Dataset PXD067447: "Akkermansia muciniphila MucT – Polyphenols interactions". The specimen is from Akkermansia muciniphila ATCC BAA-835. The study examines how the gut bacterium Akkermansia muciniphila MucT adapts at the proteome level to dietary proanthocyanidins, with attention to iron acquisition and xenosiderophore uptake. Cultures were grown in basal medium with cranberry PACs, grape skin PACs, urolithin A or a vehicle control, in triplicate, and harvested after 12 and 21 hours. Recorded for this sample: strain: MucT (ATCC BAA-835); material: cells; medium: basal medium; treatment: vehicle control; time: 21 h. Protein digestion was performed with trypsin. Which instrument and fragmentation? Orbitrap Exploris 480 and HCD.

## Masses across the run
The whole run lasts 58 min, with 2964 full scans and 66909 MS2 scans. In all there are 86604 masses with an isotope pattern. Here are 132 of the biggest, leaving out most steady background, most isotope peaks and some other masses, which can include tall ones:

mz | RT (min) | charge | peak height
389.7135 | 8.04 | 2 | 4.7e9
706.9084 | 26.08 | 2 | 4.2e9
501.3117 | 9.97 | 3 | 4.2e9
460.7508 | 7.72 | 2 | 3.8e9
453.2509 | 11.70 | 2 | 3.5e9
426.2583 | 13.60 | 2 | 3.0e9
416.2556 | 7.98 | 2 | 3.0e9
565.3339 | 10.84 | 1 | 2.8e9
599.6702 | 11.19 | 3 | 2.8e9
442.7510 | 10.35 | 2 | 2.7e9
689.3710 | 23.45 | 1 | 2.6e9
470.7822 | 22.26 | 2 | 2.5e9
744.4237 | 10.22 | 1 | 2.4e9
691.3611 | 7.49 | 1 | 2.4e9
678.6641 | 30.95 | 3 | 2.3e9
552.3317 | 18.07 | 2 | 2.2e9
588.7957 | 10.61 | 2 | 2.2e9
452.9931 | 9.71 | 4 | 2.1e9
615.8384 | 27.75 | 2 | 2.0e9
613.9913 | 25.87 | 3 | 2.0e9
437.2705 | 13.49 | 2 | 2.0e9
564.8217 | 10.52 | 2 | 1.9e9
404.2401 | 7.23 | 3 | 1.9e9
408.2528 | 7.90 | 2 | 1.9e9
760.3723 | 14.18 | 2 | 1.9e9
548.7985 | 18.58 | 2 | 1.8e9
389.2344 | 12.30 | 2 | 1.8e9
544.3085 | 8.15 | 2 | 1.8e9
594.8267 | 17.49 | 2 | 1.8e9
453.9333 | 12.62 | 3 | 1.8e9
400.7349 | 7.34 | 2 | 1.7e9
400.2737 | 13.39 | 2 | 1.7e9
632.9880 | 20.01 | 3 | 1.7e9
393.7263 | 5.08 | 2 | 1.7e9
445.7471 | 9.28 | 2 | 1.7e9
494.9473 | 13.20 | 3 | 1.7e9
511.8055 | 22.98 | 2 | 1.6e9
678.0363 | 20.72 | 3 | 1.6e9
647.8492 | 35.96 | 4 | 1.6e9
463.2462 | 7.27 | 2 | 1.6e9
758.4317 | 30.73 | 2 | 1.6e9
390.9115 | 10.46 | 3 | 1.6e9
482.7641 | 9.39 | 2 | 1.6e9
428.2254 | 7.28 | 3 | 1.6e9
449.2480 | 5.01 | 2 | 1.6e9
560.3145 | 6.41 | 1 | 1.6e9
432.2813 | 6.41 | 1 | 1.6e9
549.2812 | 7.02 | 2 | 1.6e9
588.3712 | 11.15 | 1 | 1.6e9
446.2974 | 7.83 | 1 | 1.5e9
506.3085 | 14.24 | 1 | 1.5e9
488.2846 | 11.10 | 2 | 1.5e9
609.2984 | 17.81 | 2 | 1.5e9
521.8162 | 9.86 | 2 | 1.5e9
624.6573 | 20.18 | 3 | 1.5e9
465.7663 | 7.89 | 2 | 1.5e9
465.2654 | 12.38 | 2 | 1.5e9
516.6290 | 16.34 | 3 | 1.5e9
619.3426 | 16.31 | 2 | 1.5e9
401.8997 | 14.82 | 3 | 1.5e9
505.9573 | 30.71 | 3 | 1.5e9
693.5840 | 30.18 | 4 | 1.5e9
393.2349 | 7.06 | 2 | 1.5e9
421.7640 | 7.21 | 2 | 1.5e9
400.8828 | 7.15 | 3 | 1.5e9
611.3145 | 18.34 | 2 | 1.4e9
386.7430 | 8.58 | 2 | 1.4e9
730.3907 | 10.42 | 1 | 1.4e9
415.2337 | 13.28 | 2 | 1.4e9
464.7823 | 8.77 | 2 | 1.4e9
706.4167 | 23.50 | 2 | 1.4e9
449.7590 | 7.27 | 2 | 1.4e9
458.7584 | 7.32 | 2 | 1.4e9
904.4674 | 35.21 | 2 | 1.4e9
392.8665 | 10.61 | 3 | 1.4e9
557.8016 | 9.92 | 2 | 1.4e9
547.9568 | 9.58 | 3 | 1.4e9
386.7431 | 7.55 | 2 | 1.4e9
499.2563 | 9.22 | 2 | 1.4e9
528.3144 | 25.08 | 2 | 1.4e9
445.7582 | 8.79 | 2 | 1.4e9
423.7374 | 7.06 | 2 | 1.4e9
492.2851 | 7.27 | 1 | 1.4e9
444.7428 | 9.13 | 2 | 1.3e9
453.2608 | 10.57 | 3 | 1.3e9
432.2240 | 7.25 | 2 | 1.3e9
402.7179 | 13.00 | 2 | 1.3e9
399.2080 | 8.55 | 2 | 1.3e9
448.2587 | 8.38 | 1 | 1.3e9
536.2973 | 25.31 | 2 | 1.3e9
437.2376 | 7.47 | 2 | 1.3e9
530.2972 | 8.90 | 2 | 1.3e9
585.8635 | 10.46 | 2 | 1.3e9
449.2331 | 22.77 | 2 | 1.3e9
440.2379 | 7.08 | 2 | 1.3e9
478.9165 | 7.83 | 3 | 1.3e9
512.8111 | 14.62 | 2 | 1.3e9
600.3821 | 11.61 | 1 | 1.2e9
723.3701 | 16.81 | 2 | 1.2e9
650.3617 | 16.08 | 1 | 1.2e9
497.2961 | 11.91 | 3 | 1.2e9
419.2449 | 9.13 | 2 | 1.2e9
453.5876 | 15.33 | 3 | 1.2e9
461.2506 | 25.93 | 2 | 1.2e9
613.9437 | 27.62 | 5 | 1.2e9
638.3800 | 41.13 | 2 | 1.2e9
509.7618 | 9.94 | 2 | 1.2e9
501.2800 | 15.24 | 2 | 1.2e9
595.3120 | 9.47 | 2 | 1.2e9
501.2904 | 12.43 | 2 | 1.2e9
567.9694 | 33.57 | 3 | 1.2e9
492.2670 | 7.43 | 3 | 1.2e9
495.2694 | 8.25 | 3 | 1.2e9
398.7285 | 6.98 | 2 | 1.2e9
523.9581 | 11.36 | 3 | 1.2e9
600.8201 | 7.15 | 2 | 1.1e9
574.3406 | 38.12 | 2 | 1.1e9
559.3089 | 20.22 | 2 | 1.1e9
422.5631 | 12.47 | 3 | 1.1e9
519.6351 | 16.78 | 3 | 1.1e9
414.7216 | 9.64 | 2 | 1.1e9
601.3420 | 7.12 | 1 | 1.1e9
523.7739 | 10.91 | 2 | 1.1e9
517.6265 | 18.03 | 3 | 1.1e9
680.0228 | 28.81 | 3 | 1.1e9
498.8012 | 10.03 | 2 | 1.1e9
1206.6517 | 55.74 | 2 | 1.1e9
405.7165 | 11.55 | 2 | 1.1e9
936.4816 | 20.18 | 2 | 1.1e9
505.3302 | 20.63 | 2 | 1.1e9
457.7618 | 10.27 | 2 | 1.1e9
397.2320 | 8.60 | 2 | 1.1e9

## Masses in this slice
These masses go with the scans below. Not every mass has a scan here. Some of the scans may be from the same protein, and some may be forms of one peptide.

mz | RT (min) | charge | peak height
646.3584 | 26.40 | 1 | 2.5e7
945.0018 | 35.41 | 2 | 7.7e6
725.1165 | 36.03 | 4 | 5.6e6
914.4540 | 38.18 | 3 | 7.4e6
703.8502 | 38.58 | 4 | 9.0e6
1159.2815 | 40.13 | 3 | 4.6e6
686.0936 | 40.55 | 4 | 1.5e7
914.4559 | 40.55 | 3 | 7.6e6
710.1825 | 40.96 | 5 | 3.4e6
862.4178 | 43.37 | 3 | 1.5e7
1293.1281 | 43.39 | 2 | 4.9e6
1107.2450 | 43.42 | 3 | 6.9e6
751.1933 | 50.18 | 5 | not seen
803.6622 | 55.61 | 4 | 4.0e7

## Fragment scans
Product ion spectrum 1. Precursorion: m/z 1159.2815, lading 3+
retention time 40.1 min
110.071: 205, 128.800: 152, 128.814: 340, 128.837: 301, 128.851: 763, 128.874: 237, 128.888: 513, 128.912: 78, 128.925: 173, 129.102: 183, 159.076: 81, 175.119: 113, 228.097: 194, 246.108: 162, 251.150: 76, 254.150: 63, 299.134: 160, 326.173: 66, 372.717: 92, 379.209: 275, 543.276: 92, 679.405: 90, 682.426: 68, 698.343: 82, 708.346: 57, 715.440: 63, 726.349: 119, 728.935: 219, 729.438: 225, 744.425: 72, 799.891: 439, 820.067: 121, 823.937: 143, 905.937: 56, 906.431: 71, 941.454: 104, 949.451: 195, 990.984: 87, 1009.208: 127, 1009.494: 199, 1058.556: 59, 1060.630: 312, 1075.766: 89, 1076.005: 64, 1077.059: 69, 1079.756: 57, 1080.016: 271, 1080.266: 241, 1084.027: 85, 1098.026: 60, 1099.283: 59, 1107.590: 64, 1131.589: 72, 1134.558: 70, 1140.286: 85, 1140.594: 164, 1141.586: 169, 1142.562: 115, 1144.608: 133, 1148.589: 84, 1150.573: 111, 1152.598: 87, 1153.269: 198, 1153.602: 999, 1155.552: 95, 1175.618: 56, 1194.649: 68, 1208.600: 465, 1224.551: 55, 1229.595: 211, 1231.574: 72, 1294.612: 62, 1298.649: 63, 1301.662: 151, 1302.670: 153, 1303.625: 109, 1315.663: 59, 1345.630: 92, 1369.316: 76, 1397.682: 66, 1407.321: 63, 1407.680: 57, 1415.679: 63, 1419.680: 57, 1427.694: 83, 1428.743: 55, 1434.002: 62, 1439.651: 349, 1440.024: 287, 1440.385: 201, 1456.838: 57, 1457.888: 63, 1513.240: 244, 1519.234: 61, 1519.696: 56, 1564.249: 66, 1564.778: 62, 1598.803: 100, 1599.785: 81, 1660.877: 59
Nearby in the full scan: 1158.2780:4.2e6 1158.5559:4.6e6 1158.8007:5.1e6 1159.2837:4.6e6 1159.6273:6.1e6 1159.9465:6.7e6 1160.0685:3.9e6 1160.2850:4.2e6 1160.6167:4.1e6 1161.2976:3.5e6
Plausible peptides:
* RVALLENGVLEEYTIEREGEDNIVGGIFKGR, tentative, 60%
Source protein: Ribonuclease G (CXT95_07450, A0A2N8I1Y1), if the peptide is right
Peak annotations: 175.119 y1 +R | 1060.630 y10 | 823.937 y15^2+ | 1077.059 y19^2+ | 1141.586 y20^2+ +E | 1397.682 y25^2+ | 682.426 b6 | 1208.600 b21^2+ | 1428.743 b26^2+ | 1142.562 b20-17^2+ | 1153.269 prec-18^3+ | 1153.602 prec-17^3+

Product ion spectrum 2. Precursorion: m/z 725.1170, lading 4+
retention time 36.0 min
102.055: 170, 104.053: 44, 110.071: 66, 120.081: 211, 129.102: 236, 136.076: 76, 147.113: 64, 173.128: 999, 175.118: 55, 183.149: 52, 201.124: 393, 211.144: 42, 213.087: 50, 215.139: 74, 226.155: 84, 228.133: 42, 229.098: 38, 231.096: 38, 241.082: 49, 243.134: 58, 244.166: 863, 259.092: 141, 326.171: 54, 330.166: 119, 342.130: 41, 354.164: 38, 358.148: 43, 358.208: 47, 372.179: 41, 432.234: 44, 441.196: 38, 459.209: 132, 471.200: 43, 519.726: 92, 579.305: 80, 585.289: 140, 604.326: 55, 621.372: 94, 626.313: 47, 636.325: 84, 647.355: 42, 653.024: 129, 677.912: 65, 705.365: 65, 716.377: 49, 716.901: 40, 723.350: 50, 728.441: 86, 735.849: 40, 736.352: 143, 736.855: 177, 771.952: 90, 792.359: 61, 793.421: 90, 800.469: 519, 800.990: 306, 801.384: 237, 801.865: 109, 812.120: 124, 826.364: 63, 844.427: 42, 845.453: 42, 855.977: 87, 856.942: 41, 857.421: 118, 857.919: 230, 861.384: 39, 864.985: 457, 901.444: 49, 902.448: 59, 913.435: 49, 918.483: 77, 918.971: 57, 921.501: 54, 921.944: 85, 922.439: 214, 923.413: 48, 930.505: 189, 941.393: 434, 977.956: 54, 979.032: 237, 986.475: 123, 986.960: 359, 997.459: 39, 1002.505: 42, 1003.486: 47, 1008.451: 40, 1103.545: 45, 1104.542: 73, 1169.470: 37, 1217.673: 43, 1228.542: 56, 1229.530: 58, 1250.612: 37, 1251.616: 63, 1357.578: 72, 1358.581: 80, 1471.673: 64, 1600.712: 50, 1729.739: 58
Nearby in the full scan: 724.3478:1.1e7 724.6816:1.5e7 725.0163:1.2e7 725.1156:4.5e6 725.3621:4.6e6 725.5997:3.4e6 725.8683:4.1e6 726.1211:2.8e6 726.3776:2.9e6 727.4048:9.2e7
Plausible peptides:
* RAFGFGSCDPMEGSTIIINAEKLERR, firm, 99%
Source protein: Ribonuclease G (CXT95_07450, A0A2N8I1Y1)
Peak annotations: 175.118 y1 +R | 621.372 y10^2+ | 677.912 y11^2+ +I | 728.441 y12^2+ +T | 771.952 y13^2+ +S | 800.469 y14^2+ +G | 864.985 y15^2+ +E | 930.505 y16^2+ +M | 979.032 y17^2+ +P | 653.024 y17^3+ | 432.234 b4 | 579.305 b5 +F | 636.325 b6 +G | 723.350 b7 +S | 826.364 b8 +C | 941.393 b9 +D | 471.200 b9^2+ | 519.726 b10^2+ +P | 855.977 y15-18^2+ | 921.501 y16-18^2+ | 102.055 imm. E | 104.053 imm. M | 120.081 imm. F
Probable co-eluting peptide: SLEEIEGYFTTGKMPEDPK/3 at m/z 724.35, with 147.113 y1 | 201.124 b2 | 244.166 y2 | 330.166 b3 | 459.209 b4 | 585.289 y5 | 844.427 y7 | 901.444 y8 | 1103.545 y10 | 1250.612 y11

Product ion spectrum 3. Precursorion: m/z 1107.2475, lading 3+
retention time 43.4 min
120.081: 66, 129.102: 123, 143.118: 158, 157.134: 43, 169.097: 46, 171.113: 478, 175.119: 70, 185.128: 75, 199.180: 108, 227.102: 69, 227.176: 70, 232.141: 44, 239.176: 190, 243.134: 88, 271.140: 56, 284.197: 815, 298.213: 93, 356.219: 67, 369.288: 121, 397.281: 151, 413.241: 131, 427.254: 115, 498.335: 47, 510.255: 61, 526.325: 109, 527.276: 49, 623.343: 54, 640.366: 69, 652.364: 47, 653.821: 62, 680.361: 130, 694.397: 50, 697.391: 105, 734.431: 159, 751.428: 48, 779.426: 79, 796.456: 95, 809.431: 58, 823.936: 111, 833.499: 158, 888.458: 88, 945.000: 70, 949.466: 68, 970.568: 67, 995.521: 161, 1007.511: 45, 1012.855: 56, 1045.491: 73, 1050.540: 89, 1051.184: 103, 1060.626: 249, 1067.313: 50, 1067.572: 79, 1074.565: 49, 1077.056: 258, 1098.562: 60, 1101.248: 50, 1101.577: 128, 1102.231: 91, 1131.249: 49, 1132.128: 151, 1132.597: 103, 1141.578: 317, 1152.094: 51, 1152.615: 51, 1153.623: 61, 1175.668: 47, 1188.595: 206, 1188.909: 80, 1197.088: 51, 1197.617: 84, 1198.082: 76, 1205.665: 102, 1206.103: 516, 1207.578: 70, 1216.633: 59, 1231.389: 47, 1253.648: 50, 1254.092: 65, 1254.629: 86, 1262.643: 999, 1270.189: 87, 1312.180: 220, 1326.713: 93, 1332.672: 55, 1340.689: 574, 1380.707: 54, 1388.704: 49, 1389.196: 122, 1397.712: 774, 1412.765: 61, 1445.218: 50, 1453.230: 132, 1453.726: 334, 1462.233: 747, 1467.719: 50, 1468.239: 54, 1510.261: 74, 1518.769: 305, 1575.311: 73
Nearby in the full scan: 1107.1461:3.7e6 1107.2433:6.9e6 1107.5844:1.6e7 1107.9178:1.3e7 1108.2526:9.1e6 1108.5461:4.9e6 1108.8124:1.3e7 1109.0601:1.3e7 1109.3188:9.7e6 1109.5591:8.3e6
Plausible peptides:
* VALLENGVLEEYTIEREGEDNIVGGIFKGR, firm, 99%
Source protein: Ribonuclease G (CXT95_07450, A0A2N8I1Y1)
Peak annotations: 175.119 y1 +R | 232.141 y2 +G | 734.431 y7 | 833.499 y8 +V | 1060.626 y10 +NI | 1175.668 y11 +D | 823.936 y15^2+ | 888.458 y16^2+ +E | 945.000 y17^2+ +I | 995.521 y18^2+ +T | 1077.056 y19^2+ +Y | 1141.578 y20^2+ +E | 1206.103 y21^2+ +E | 1262.643 y22^2+ +L | 1312.180 y23^2+ +V | 1340.689 y24^2+ +G | 1397.712 y25^2+ +N | 1462.233 y26^2+ +E | 1518.769 y27^2+ +L | 1012.855 y27^3+ | 1575.311 y28^2+ +L | 1050.540 y28^3+ | 171.113 b2 +VA | 284.197 b3 +L | 397.281 b4 +L | 526.325 b5 +E | 640.366 b6 +N | 697.391 b7 +G | 796.456 b8 +V | 1197.088 y21-18^2+ | 1253.648 y22-18^2+ | 1388.704 y25-18^2+ | 1389.196 y25-17^2+ | 1453.230 y26-18^2+ | 1453.726 y26-17^2+ | 1510.261 y27-17^2+ | 623.343 b6-17 | 680.361 b7-17 | 779.426 b8-17 | 143.118 a2 | 369.288 a4 | 1101.248 prec-18^3+ | 1101.577 prec-17^3+ | 157.134 internal AL-28 | 185.128 internal AL | 199.180 internal LL-28 | 227.176 internal LL | 243.134 internal LE | 271.140 internal NGV | 298.213 internal ALL | 356.219 internal LLE | 427.254 internal ALLE | 120.081 imm. F

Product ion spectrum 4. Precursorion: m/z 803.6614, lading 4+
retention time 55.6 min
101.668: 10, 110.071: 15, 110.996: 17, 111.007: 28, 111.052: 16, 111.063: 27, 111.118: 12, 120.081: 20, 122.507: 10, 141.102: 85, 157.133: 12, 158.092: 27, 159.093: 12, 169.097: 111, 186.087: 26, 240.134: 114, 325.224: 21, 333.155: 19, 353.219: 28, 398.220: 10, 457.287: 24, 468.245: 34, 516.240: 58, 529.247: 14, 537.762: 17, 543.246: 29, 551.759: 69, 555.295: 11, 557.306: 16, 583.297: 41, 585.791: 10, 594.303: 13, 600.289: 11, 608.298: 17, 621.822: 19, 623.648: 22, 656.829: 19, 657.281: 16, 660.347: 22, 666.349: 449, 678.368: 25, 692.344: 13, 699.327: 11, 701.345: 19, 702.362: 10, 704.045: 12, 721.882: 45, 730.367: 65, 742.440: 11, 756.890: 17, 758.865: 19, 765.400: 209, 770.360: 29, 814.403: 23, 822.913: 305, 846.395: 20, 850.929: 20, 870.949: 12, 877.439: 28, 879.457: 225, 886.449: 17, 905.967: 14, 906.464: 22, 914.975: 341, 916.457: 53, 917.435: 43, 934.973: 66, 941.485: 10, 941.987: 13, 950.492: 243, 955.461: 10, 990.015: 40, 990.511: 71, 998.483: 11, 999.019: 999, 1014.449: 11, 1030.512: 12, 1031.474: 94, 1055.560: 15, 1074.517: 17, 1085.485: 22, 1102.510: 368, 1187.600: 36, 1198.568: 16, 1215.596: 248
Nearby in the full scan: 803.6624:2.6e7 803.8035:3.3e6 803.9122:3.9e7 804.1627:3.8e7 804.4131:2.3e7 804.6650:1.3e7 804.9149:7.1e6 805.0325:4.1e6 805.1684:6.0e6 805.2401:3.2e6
Plausible peptides:
* NAFLHFWDALPAALDSSLEEIEREGRPK, firm, 99%
Source protein: Ribonuclease G (CXT95_07450, A0A2N8I1Y1)
Peak annotations: 457.287 y4 | 557.306 y9^2+ | 621.822 y10^2+ +E | 678.368 y11^2+ +L | 721.882 y12^2+ +S | 765.400 y13^2+ +S | 822.913 y14^2+ +D | 879.457 y15^2+ +L | 914.975 y16^2+ +A | 950.492 y17^2+ +A | 999.019 y18^2+ +P | 666.349 y18^3+ | 1055.560 y19^2+ +L | 704.045 y19^3+ | 186.087 b2 +NA | 333.155 b3 +F | 583.297 b5 +LH | 730.367 b6 +F | 1031.474 b8 +WD | 516.240 b8^2+ | 1102.510 b9 +A | 551.759 b9^2+ | 1215.596 b10 +L | 608.298 b10^2+ | 656.829 b11^2+ +P | 692.344 b12^2+ +A | 756.890 y13-17^2+ | 814.403 y14-17^2+ | 870.949 y15-17^2+ | 905.967 y16-18^2+ | 906.464 y16-17^2+ | 941.485 y17-18^2+ | 941.987 y17-17^2+ | 990.015 y18-18^2+ | 990.511 y18-17^2+ | 1014.449 b8-17 | 1085.485 b9-17 | 543.246 b9-17^2+ | 1198.568 b10-17 | 158.092 a2 | 1074.517 a9 | 1187.600 a10 | 141.102 internal PA-28 | 169.097 internal PA | 240.134 internal PAA | 353.219 internal ALPA | 398.220 internal FLH | 468.245 internal PAALD | 110.071 imm. H | 120.081 imm. F | 159.093 imm. W

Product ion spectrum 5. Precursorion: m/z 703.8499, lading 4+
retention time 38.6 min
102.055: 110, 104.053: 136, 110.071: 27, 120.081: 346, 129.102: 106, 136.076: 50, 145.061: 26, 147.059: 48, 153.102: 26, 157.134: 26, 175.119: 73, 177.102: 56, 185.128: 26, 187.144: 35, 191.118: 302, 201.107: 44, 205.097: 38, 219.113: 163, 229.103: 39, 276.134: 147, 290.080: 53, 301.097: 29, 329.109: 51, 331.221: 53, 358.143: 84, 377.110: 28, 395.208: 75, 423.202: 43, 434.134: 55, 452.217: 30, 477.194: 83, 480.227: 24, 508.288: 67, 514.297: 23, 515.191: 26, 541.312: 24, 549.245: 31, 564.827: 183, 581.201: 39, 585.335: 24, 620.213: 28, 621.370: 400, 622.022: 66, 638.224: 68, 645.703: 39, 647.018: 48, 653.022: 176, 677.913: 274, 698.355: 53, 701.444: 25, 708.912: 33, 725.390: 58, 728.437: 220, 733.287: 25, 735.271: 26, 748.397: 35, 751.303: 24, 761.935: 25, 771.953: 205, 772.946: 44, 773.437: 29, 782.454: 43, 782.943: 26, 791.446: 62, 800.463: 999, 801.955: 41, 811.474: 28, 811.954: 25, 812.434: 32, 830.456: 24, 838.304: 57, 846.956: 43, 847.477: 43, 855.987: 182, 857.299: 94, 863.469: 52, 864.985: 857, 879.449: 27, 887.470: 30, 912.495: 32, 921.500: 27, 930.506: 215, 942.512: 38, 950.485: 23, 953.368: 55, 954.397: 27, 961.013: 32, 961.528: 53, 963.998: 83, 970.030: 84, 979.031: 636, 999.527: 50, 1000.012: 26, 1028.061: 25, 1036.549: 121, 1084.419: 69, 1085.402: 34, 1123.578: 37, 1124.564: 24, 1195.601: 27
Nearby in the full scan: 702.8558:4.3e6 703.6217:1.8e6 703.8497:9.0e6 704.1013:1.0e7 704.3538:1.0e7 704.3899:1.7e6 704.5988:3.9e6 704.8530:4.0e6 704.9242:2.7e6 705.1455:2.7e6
Relative to scan 2, the neutral mass is about 85.07 Da lighter. The peaks in common include scan 2's y11^2+, y12^2+, y13^2+, y14^2+, y15^2+, y16^2+, y17^2+ and y17^3+.
Plausible peptides:
* AFGFGSC[Propionamide]DPMEGSTIIINAEKLERR, good, 90%
Source protein: Ribonuclease G (CXT95_07450, A0A2N8I1Y1)
Peak annotations: 175.119 y1 +R | 331.221 y2 +R | 701.444 y5 +KLE | 508.288 y8^2+ +NAE | 564.827 y9^2+ +I | 621.370 y10^2+ +I | 677.913 y11^2+ +I | 728.437 y12^2+ +T | 771.953 y13^2+ +S | 800.463 y14^2+ +G | 864.985 y15^2+ +E | 930.506 y16^2+ +M | 979.031 y17^2+ +P | 653.022 y17^3+ | 1036.549 y18^2+ +D | 1123.578 y19^2+ +C[Propionamide] | 1195.601 y21^2+ +GS | 219.113 b2 +AF | 276.134 b3 +G | 423.202 b4 +F | 480.227 b5 +G | 1084.419 b10 | 855.987 y15-18^2+ | 921.500 y16-18^2+ | 970.030 y17-18^2+ | 549.245 b6-18 | 191.118 a2 | 395.208 a4 | 145.061 internal GS | 177.102 internal FG-28 | 201.107 internal PM-28 | 205.097 internal FG | 229.103 internal PM | 290.080 internal C[Propionamide]D | 358.143 internal PME | 377.110 internal SC[Propionamide]D | 434.134 internal GSC[Propionamide]D | 102.055 imm. E | 104.053 imm. M | 120.081 imm. F

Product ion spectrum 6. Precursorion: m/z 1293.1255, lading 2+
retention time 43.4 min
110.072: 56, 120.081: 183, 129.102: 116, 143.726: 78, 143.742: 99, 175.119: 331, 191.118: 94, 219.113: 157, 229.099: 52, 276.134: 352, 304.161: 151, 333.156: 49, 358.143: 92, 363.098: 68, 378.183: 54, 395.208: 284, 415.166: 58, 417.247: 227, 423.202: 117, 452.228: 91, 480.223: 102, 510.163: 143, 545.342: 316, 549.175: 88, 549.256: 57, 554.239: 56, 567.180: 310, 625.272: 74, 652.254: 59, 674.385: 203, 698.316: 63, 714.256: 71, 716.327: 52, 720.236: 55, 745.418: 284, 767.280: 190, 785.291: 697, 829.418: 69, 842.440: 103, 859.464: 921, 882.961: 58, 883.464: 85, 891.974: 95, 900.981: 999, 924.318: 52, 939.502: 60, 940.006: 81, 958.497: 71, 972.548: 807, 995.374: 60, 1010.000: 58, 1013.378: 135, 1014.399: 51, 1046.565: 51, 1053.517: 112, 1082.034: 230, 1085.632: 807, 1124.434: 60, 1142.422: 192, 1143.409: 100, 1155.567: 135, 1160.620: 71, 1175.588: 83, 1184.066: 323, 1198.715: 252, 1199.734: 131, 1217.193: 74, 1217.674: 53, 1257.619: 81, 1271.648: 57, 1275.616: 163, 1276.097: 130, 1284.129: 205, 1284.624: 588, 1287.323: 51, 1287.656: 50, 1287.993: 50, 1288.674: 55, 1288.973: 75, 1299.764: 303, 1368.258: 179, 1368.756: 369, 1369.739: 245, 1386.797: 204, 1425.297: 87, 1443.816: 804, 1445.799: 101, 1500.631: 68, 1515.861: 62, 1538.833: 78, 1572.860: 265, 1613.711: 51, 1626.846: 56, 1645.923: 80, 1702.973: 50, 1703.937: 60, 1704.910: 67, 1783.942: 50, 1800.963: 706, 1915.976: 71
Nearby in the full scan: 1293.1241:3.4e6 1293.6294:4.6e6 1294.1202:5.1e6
Against scan 5, this peptide measures about 227.13 Da lighter. Recurring here: scan 5's b2, b3, b4, b5 and y1. Shifted by that mass, divided by the ion's charge: scan 5's y19^2+ to 1010.000 (y18^2+ here), y21^2+ to 1082.034 (y20^2+ here).
Plausible peptides:
* AFGFGSCDPMEGSTIIINAEKLER, firm, 99%
Source protein: Ribonuclease G (CXT95_07450, A0A2N8I1Y1)
Peak annotations: 175.119 y1 +R | 304.161 y2 +E | 417.247 y3 +L | 545.342 y4 +K | 674.385 y5 +E | 745.418 y6 +A | 859.464 y7 +N | 972.548 y8 +I | 1085.632 y9 +I | 1198.715 y10 +I | 1299.764 y11 +T | 1386.797 y12 +S | 1443.816 y13 +G | 1572.860 y14 +E | 1800.963 y16 +PM | 900.981 y16^2+ | 1915.976 y17 +D | 958.497 y17^2+ | 1010.000 y18^2+ +C | 1053.517 y19^2+ +S | 1082.034 y20^2+ +G | 1155.567 y21^2+ +F | 1184.066 y22^2+ +G | 1257.619 y23^2+ +F | 219.113 b2 +AF | 276.134 b3 +G | 423.202 b4 +F | 480.223 b5 +G | 785.291 b8 +SCD | 1013.378 b10 +PM | 1142.422 b11 +E | 1500.631 b15 | 1613.711 b16 +I | 842.440 y7-17 | 1783.942 y16-17 | 891.974 y16-18^2+ | 652.254 b7-18 | 767.280 b8-18 | 995.374 b10-18 | 1124.434 b11-18 | 191.118 a2 | 395.208 a4 | 452.228 a5 | 1284.129 prec-18^2+ | 1284.624 prec-17^2+ | 229.099 internal PM | 358.143 internal PME | 363.098 internal GSCD | 415.166 internal PMEG | 120.081 imm. F

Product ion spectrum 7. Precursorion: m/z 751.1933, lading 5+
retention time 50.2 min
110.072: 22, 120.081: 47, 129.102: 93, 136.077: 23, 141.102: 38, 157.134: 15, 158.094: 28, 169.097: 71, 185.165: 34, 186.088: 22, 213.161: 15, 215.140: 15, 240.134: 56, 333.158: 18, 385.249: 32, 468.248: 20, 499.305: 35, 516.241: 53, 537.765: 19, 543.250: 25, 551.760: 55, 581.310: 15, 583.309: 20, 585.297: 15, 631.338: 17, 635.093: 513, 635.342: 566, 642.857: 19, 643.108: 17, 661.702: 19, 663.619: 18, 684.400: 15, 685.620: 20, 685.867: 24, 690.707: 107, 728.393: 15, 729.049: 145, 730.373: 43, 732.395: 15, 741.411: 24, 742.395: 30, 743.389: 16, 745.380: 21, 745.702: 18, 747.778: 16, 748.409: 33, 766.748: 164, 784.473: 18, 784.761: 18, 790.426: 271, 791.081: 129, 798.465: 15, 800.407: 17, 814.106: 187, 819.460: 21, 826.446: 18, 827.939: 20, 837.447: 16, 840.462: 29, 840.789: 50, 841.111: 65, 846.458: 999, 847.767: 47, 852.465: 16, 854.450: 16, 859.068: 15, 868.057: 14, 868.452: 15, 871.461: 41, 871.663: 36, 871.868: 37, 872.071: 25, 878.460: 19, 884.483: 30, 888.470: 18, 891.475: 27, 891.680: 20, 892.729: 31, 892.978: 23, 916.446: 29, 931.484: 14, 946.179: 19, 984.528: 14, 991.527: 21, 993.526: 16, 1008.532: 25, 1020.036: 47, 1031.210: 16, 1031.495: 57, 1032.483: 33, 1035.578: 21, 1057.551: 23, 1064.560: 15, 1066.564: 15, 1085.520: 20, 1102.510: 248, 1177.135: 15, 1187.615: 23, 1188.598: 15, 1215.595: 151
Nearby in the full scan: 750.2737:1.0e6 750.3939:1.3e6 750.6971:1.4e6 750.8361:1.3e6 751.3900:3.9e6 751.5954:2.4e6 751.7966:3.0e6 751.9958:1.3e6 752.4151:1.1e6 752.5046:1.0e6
Compared with scan 4, the neutral mass is about 540.31 Da heavier. Recurring here: that scan's b2, b3, b5, b6, b8^2+, b9, b9^2+ and b10. Moved by the same mass, divided by the ion's charge: scan 4's y18^3+ to 846.458 (y22^3+ here).
Plausible peptides:
* NAFLHFWDALPAALDSSLEEIEREGRPKKQQR, firm, 99%
Source protein: Ribonuclease G (CXT95_07450, A0A2N8I1Y1)
Peak annotations: 784.473 y6 | 499.305 y8^2+ +GR | 661.702 y16^3+ | 690.707 y17^3+ +S | 729.049 y18^3+ +D | 766.748 y19^3+ +L | 790.426 y20^3+ +A | 814.106 y21^3+ +A | 846.458 y22^3+ +P | 946.179 y25^3+ +DAL | 186.088 b2 +NA | 333.158 b3 +F | 583.309 b5 +LH | 730.373 b6 +F | 916.446 b7 +W | 516.241 b8^2+ +D | 1102.510 b9 +A | 551.760 b9^2+ | 1215.595 b10 +L | 543.250 b9-17^2+ | 158.094 a2 | 747.778 prec-17^5+ | 141.102 internal PA-28 | 169.097 internal PA | 240.134 internal PAA | 468.248 internal PAALD | 110.072 imm. H | 120.081 imm. F

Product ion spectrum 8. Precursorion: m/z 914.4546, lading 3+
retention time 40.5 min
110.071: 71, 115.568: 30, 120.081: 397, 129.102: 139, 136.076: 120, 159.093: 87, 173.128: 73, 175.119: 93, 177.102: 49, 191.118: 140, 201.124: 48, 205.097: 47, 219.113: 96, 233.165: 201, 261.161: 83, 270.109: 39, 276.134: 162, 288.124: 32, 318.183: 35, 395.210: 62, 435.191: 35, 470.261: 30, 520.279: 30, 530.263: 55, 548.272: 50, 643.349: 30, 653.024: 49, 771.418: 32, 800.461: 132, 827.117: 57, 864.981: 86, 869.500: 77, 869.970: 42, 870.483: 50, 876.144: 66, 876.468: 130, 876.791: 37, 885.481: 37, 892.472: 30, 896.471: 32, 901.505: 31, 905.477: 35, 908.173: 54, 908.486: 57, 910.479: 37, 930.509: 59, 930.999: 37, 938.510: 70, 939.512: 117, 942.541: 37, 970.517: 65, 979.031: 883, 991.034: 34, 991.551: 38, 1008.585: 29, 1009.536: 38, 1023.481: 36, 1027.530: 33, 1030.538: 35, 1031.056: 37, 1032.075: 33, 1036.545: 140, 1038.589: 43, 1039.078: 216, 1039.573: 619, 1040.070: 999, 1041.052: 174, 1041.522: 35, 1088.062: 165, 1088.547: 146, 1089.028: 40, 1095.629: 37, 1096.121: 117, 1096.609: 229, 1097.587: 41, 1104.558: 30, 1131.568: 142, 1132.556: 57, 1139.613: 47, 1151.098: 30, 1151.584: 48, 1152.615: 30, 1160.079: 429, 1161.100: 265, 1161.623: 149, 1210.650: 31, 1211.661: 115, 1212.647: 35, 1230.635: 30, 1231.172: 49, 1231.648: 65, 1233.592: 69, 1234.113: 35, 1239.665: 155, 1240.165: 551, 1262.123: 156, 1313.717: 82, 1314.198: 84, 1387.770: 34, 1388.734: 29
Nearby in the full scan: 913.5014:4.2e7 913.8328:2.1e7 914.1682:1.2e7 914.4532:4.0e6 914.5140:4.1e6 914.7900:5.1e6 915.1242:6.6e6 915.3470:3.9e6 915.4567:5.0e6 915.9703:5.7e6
Against scan 5, this peptide measures about 71.03 Da lighter. Recurring here: scan 5's b2, b3, y1, y14^2+, y15^2+, y16^2+, y17^2+ and y18^2+. Shifted by that mass, divided by the ion's charge: that scan's y19^2+ to 1088.062, y21^2+ to 1160.079.
Plausible peptides:
* AFGFGSCDPMEGSTIIINAEKLERR, firm, 99%
Source protein: Ribonuclease G (CXT95_07450, A0A2N8I1Y1)
Peak annotations: 175.119 y1 +R | 800.461 y14^2+ | 864.981 y15^2+ +E | 930.509 y16^2+ +M | 979.031 y17^2+ +P | 1036.545 y18^2+ +D | 1088.062 y19^2+ +C | 1131.568 y20^2+ +S | 1160.079 y21^2+ +G | 1262.123 y23^2+ +GF | 219.113 b2 +AF | 276.134 b3 +G | 970.517 y17-17^2+ | 1027.530 y18-18^2+ | 1132.556 b22-18^2+ | 191.118 a2 | 120.081 imm. F

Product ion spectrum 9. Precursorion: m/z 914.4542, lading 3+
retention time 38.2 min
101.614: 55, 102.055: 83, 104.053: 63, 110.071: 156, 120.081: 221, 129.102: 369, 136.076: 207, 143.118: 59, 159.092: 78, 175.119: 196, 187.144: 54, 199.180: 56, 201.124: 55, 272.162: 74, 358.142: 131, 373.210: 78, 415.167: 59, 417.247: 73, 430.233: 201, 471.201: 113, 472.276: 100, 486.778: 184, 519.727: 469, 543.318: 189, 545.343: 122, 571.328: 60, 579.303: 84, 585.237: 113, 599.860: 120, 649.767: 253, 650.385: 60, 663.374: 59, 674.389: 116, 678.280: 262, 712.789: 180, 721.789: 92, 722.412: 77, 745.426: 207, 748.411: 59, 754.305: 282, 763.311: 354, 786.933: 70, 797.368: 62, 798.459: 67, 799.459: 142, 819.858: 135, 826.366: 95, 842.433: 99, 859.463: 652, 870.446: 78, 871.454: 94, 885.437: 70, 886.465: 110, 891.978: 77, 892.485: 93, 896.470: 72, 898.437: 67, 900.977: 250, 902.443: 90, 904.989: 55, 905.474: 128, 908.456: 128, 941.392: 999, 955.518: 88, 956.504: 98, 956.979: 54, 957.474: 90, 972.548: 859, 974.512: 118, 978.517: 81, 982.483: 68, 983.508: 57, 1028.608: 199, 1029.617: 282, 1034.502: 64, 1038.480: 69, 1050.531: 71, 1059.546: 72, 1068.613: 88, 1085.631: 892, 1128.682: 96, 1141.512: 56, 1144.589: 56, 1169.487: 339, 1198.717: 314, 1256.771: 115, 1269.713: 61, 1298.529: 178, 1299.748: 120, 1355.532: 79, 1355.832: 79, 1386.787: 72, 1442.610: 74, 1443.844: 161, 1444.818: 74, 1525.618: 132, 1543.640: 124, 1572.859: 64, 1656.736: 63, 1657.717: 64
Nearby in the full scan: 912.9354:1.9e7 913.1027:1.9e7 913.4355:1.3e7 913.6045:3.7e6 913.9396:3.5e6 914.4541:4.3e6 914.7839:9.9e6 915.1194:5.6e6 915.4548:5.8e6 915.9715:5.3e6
Against scan 2, the neutral mass is about 156.10 Da lighter. The peaks in common include scan 2's b5, b8, b9, b9^2+, b10^2+ and y1. Shifted by that mass, divided by the ion's charge: that scan's y10^2+ to 543.318 (y9^2+ here), y11^2+ to 599.860 (y10^2+ here), y12^2+ to 650.385 (y11^2+ here), y14^2+ to 722.412 (y13^2+ here), y15^2+ to 786.933 (y14^2+ here).
Plausible peptides:
* RAFGFGSCDPMEGSTIIINAEKLER, firm, 99%
Source protein: Ribonuclease G (CXT95_07450, A0A2N8I1Y1)
Peak annotations: 175.119 y1 +R | 417.247 y3 +LE | 545.343 y4 +K | 674.389 y5 +E | 745.426 y6 +A | 373.210 y6^2+ | 859.463 y7 +N | 430.233 y7^2+ | 972.548 y8 +I | 486.778 y8^2+ | 1085.631 y9 +I | 543.318 y9^2+ | 1198.717 y10 +I | 599.860 y10^2+ | 1299.748 y11 +T | 650.385 y11^2+ | 1386.787 y12 +S | 722.412 y13^2+ +G | 1572.859 y14 +E | 786.933 y14^2+ | 900.977 y16^2+ +PM | 579.303 b5 | 826.366 b8 +GSC | 941.392 b9 +D | 471.201 b9^2+ | 519.727 b10^2+ +P | 1169.487 b11 +M | 585.237 b11^2+ | 1298.529 b12 +E | 649.767 b12^2+ | 1355.532 b13 +G | 678.280 b13^2+ | 721.789 b14^2+ +S | 1543.640 b15 +T | 1656.736 b16 +I | 842.433 y7-17 | 955.518 y8-17 | 1068.613 y9-17 | 891.978 y16-18^2+ | 712.789 b14-18^2+ | 1525.618 b15-18 | 763.311 b15-18^2+ | 819.858 b16-18^2+ | 908.456 prec-18^3+ | 358.142 internal PME | 415.167 internal PMEG | 102.055 imm. E | 104.053 imm. M | 120.081 imm. F | 892.485 y16-18^2+ M+1

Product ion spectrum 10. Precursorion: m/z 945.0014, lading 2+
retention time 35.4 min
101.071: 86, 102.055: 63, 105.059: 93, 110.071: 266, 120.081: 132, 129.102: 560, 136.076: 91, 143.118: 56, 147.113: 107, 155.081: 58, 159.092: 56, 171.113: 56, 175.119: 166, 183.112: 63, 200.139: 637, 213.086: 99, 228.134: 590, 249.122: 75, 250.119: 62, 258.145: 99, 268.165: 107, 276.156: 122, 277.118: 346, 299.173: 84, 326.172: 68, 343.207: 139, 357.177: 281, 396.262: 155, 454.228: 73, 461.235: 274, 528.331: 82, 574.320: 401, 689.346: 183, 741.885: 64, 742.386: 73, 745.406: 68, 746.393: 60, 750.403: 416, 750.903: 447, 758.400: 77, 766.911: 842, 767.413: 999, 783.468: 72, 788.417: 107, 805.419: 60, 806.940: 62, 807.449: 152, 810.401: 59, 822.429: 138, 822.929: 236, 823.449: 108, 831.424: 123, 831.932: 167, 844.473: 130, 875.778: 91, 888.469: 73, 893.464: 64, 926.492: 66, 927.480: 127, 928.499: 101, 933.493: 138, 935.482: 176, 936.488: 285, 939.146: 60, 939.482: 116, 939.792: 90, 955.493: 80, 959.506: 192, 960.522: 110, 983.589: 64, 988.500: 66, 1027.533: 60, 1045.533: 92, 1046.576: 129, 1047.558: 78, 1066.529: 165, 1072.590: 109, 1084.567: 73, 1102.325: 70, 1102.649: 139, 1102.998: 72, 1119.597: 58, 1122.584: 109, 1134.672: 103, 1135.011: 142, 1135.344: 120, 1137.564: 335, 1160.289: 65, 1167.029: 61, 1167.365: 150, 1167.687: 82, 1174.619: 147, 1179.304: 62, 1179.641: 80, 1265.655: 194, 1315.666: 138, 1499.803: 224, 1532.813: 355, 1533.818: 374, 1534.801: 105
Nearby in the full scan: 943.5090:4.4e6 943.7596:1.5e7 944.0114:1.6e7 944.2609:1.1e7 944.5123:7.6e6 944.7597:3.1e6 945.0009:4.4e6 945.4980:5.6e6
Plausible peptides:
* NIEPGLKAMFVDIGQEK, firm, 99%
Source protein: Ribonuclease G (CXT95_07450, A0A2N8I1Y1)
Peak annotations: 147.113 y1 +K | 276.156 y2 +E | 461.235 y4 +GQ | 574.320 y5 +I | 689.346 y6 +D | 788.417 y7 +V | 935.482 y8 +F | 1066.529 y9 +M | 1137.564 y10 +A | 1265.655 y11 +K | 1532.813 y14 +PGL | 766.911 y14^2+ | 831.424 y15^2+ +E | 228.134 b2 +NI | 357.177 b3 +E | 454.228 b4 +P | 1315.666 b12 | 129.102 y1-18 | 258.145 y2-18 | 758.400 y14-17^2+ | 822.429 y15-18^2+ | 200.139 a2 | 936.488 prec-17^2+ | 268.165 internal PGL | 299.173 internal IGQ | 396.262 internal PGLK | 101.071 imm. Q | 102.055 imm. E | 120.081 imm. F | 767.413 y14^2+ M+1 | 822.929 y15-18^2+ M+1 | 831.932 y15^2+ M+1 | 1533.818 y14 M+1

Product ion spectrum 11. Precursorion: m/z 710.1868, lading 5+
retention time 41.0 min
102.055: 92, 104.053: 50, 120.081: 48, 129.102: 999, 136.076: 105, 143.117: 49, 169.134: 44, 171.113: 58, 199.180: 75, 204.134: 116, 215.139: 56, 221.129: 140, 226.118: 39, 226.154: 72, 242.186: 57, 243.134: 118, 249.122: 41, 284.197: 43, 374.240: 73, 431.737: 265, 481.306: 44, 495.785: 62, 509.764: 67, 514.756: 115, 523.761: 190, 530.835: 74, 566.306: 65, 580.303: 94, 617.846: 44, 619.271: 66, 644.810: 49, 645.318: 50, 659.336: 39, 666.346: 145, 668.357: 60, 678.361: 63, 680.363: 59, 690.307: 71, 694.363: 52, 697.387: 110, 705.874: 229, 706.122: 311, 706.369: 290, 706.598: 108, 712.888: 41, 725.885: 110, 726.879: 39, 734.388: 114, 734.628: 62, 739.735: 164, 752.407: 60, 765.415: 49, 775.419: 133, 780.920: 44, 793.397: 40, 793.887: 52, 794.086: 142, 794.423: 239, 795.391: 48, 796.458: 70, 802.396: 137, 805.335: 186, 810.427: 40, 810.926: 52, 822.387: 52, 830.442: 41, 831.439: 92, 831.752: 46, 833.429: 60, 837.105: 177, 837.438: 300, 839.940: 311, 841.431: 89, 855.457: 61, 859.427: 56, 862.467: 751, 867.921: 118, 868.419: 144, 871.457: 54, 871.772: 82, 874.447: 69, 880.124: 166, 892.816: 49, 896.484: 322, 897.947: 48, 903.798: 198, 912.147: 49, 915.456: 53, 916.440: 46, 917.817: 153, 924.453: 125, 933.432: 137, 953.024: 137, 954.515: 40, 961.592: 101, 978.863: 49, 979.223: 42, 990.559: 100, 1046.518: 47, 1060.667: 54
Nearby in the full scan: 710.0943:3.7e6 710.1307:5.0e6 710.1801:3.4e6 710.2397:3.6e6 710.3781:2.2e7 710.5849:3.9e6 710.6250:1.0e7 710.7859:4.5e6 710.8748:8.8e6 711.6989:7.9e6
Compared with scan 3, this peptide measures about 227.18 Da heavier. Recurring here: scan 3's b2, b3, b7 and b8. Shifted by that mass: scan 3's y7 to 961.592 (y9 here), y8 to 1060.667 (y10 here).
Plausible peptides:
* VALLENGVLEEYTIEREGEDNIVGGIFKGRVK, good, 90%
Source protein: Ribonuclease G (CXT95_07450, A0A2N8I1Y1)
Peak annotations: 961.592 y9 | 481.306 y9^2+ | 1060.667 y10 +V | 530.835 y10^2+ | 668.357 y18^3+ | 739.735 y20^3+ +TI | 794.086 y21^3+ +Y | 837.105 y22^3+ +E | 880.124 y23^3+ +E | 917.817 y24^3+ +L | 171.113 b2 +VA | 284.197 b3 +L | 697.387 b7 | 796.458 b8 +V | 129.102 y1-18 | 680.363 b7-17 | 143.117 a2 | 102.055 imm. E | 120.081 imm. F | 136.076 imm. Y | 794.423 y21^3+ M+1 | 837.438 y22^3+ M+1
Probable co-eluting peptide: KPDYDADKLIEVSEMLKPVYEGLGK/4 at m/z 710.12, with 204.134 y2 | 226.154 b2 | 374.240 y4 | 619.271 b5 | 666.346 y6 | 690.307 b6 | 765.415 y7 | 805.335 b7 | 862.467 y8 | 933.432 b8 | 990.559 y9 | 1046.518 b9

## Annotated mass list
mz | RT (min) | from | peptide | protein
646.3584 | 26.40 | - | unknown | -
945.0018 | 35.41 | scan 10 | NIEPGLKAMFVDIGQEK | Ribonuclease G (A0A2N8I1Y1)
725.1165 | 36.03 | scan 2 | RAFGFGSCDPMEGSTIIINAEKLERR | Ribonuclease G (A0A2N8I1Y1)
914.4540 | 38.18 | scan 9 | RAFGFGSCDPMEGSTIIINAEKLER | Ribonuclease G (A0A2N8I1Y1)
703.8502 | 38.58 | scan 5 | AFGFGSC[Propionamide]DPMEGSTIIINAEKLERR | Ribonuclease G (A0A2N8I1Y1)
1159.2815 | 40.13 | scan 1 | RVALLENGVLEEYTIEREGEDNIVGGIFKGR (uncertain) | Ribonuclease G (A0A2N8I1Y1), if the peptide is right
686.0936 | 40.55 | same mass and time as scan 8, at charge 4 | AFGFGSCDPMEGSTIIINAEKLERR | Ribonuclease G (A0A2N8I1Y1)
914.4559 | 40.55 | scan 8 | AFGFGSCDPMEGSTIIINAEKLERR | Ribonuclease G (A0A2N8I1Y1)
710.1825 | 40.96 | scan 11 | VALLENGVLEEYTIEREGEDNIVGGIFKGRVK | Ribonuclease G (A0A2N8I1Y1)
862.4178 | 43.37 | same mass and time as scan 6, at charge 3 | AFGFGSCDPMEGSTIIINAEKLER | Ribonuclease G (A0A2N8I1Y1)
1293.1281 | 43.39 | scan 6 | AFGFGSCDPMEGSTIIINAEKLER | Ribonuclease G (A0A2N8I1Y1)
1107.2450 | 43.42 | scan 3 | VALLENGVLEEYTIEREGEDNIVGGIFKGR | Ribonuclease G (A0A2N8I1Y1)
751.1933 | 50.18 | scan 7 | NAFLHFWDALPAALDSSLEEIEREGRPKKQQR | Ribonuclease G (A0A2N8I1Y1)
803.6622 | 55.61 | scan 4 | NAFLHFWDALPAALDSSLEEIEREGRPK | Ribonuclease G (A0A2N8I1Y1)

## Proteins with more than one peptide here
- Scans 2, 3, 4, 5, 6, 7, 8, 9, 10 and 11: 9 peptides of Ribonuclease G (CXT95_07450, A0A2N8I1Y1). These scans cover residues 7-113 of its 531 residues. Scan 1 may belong here too.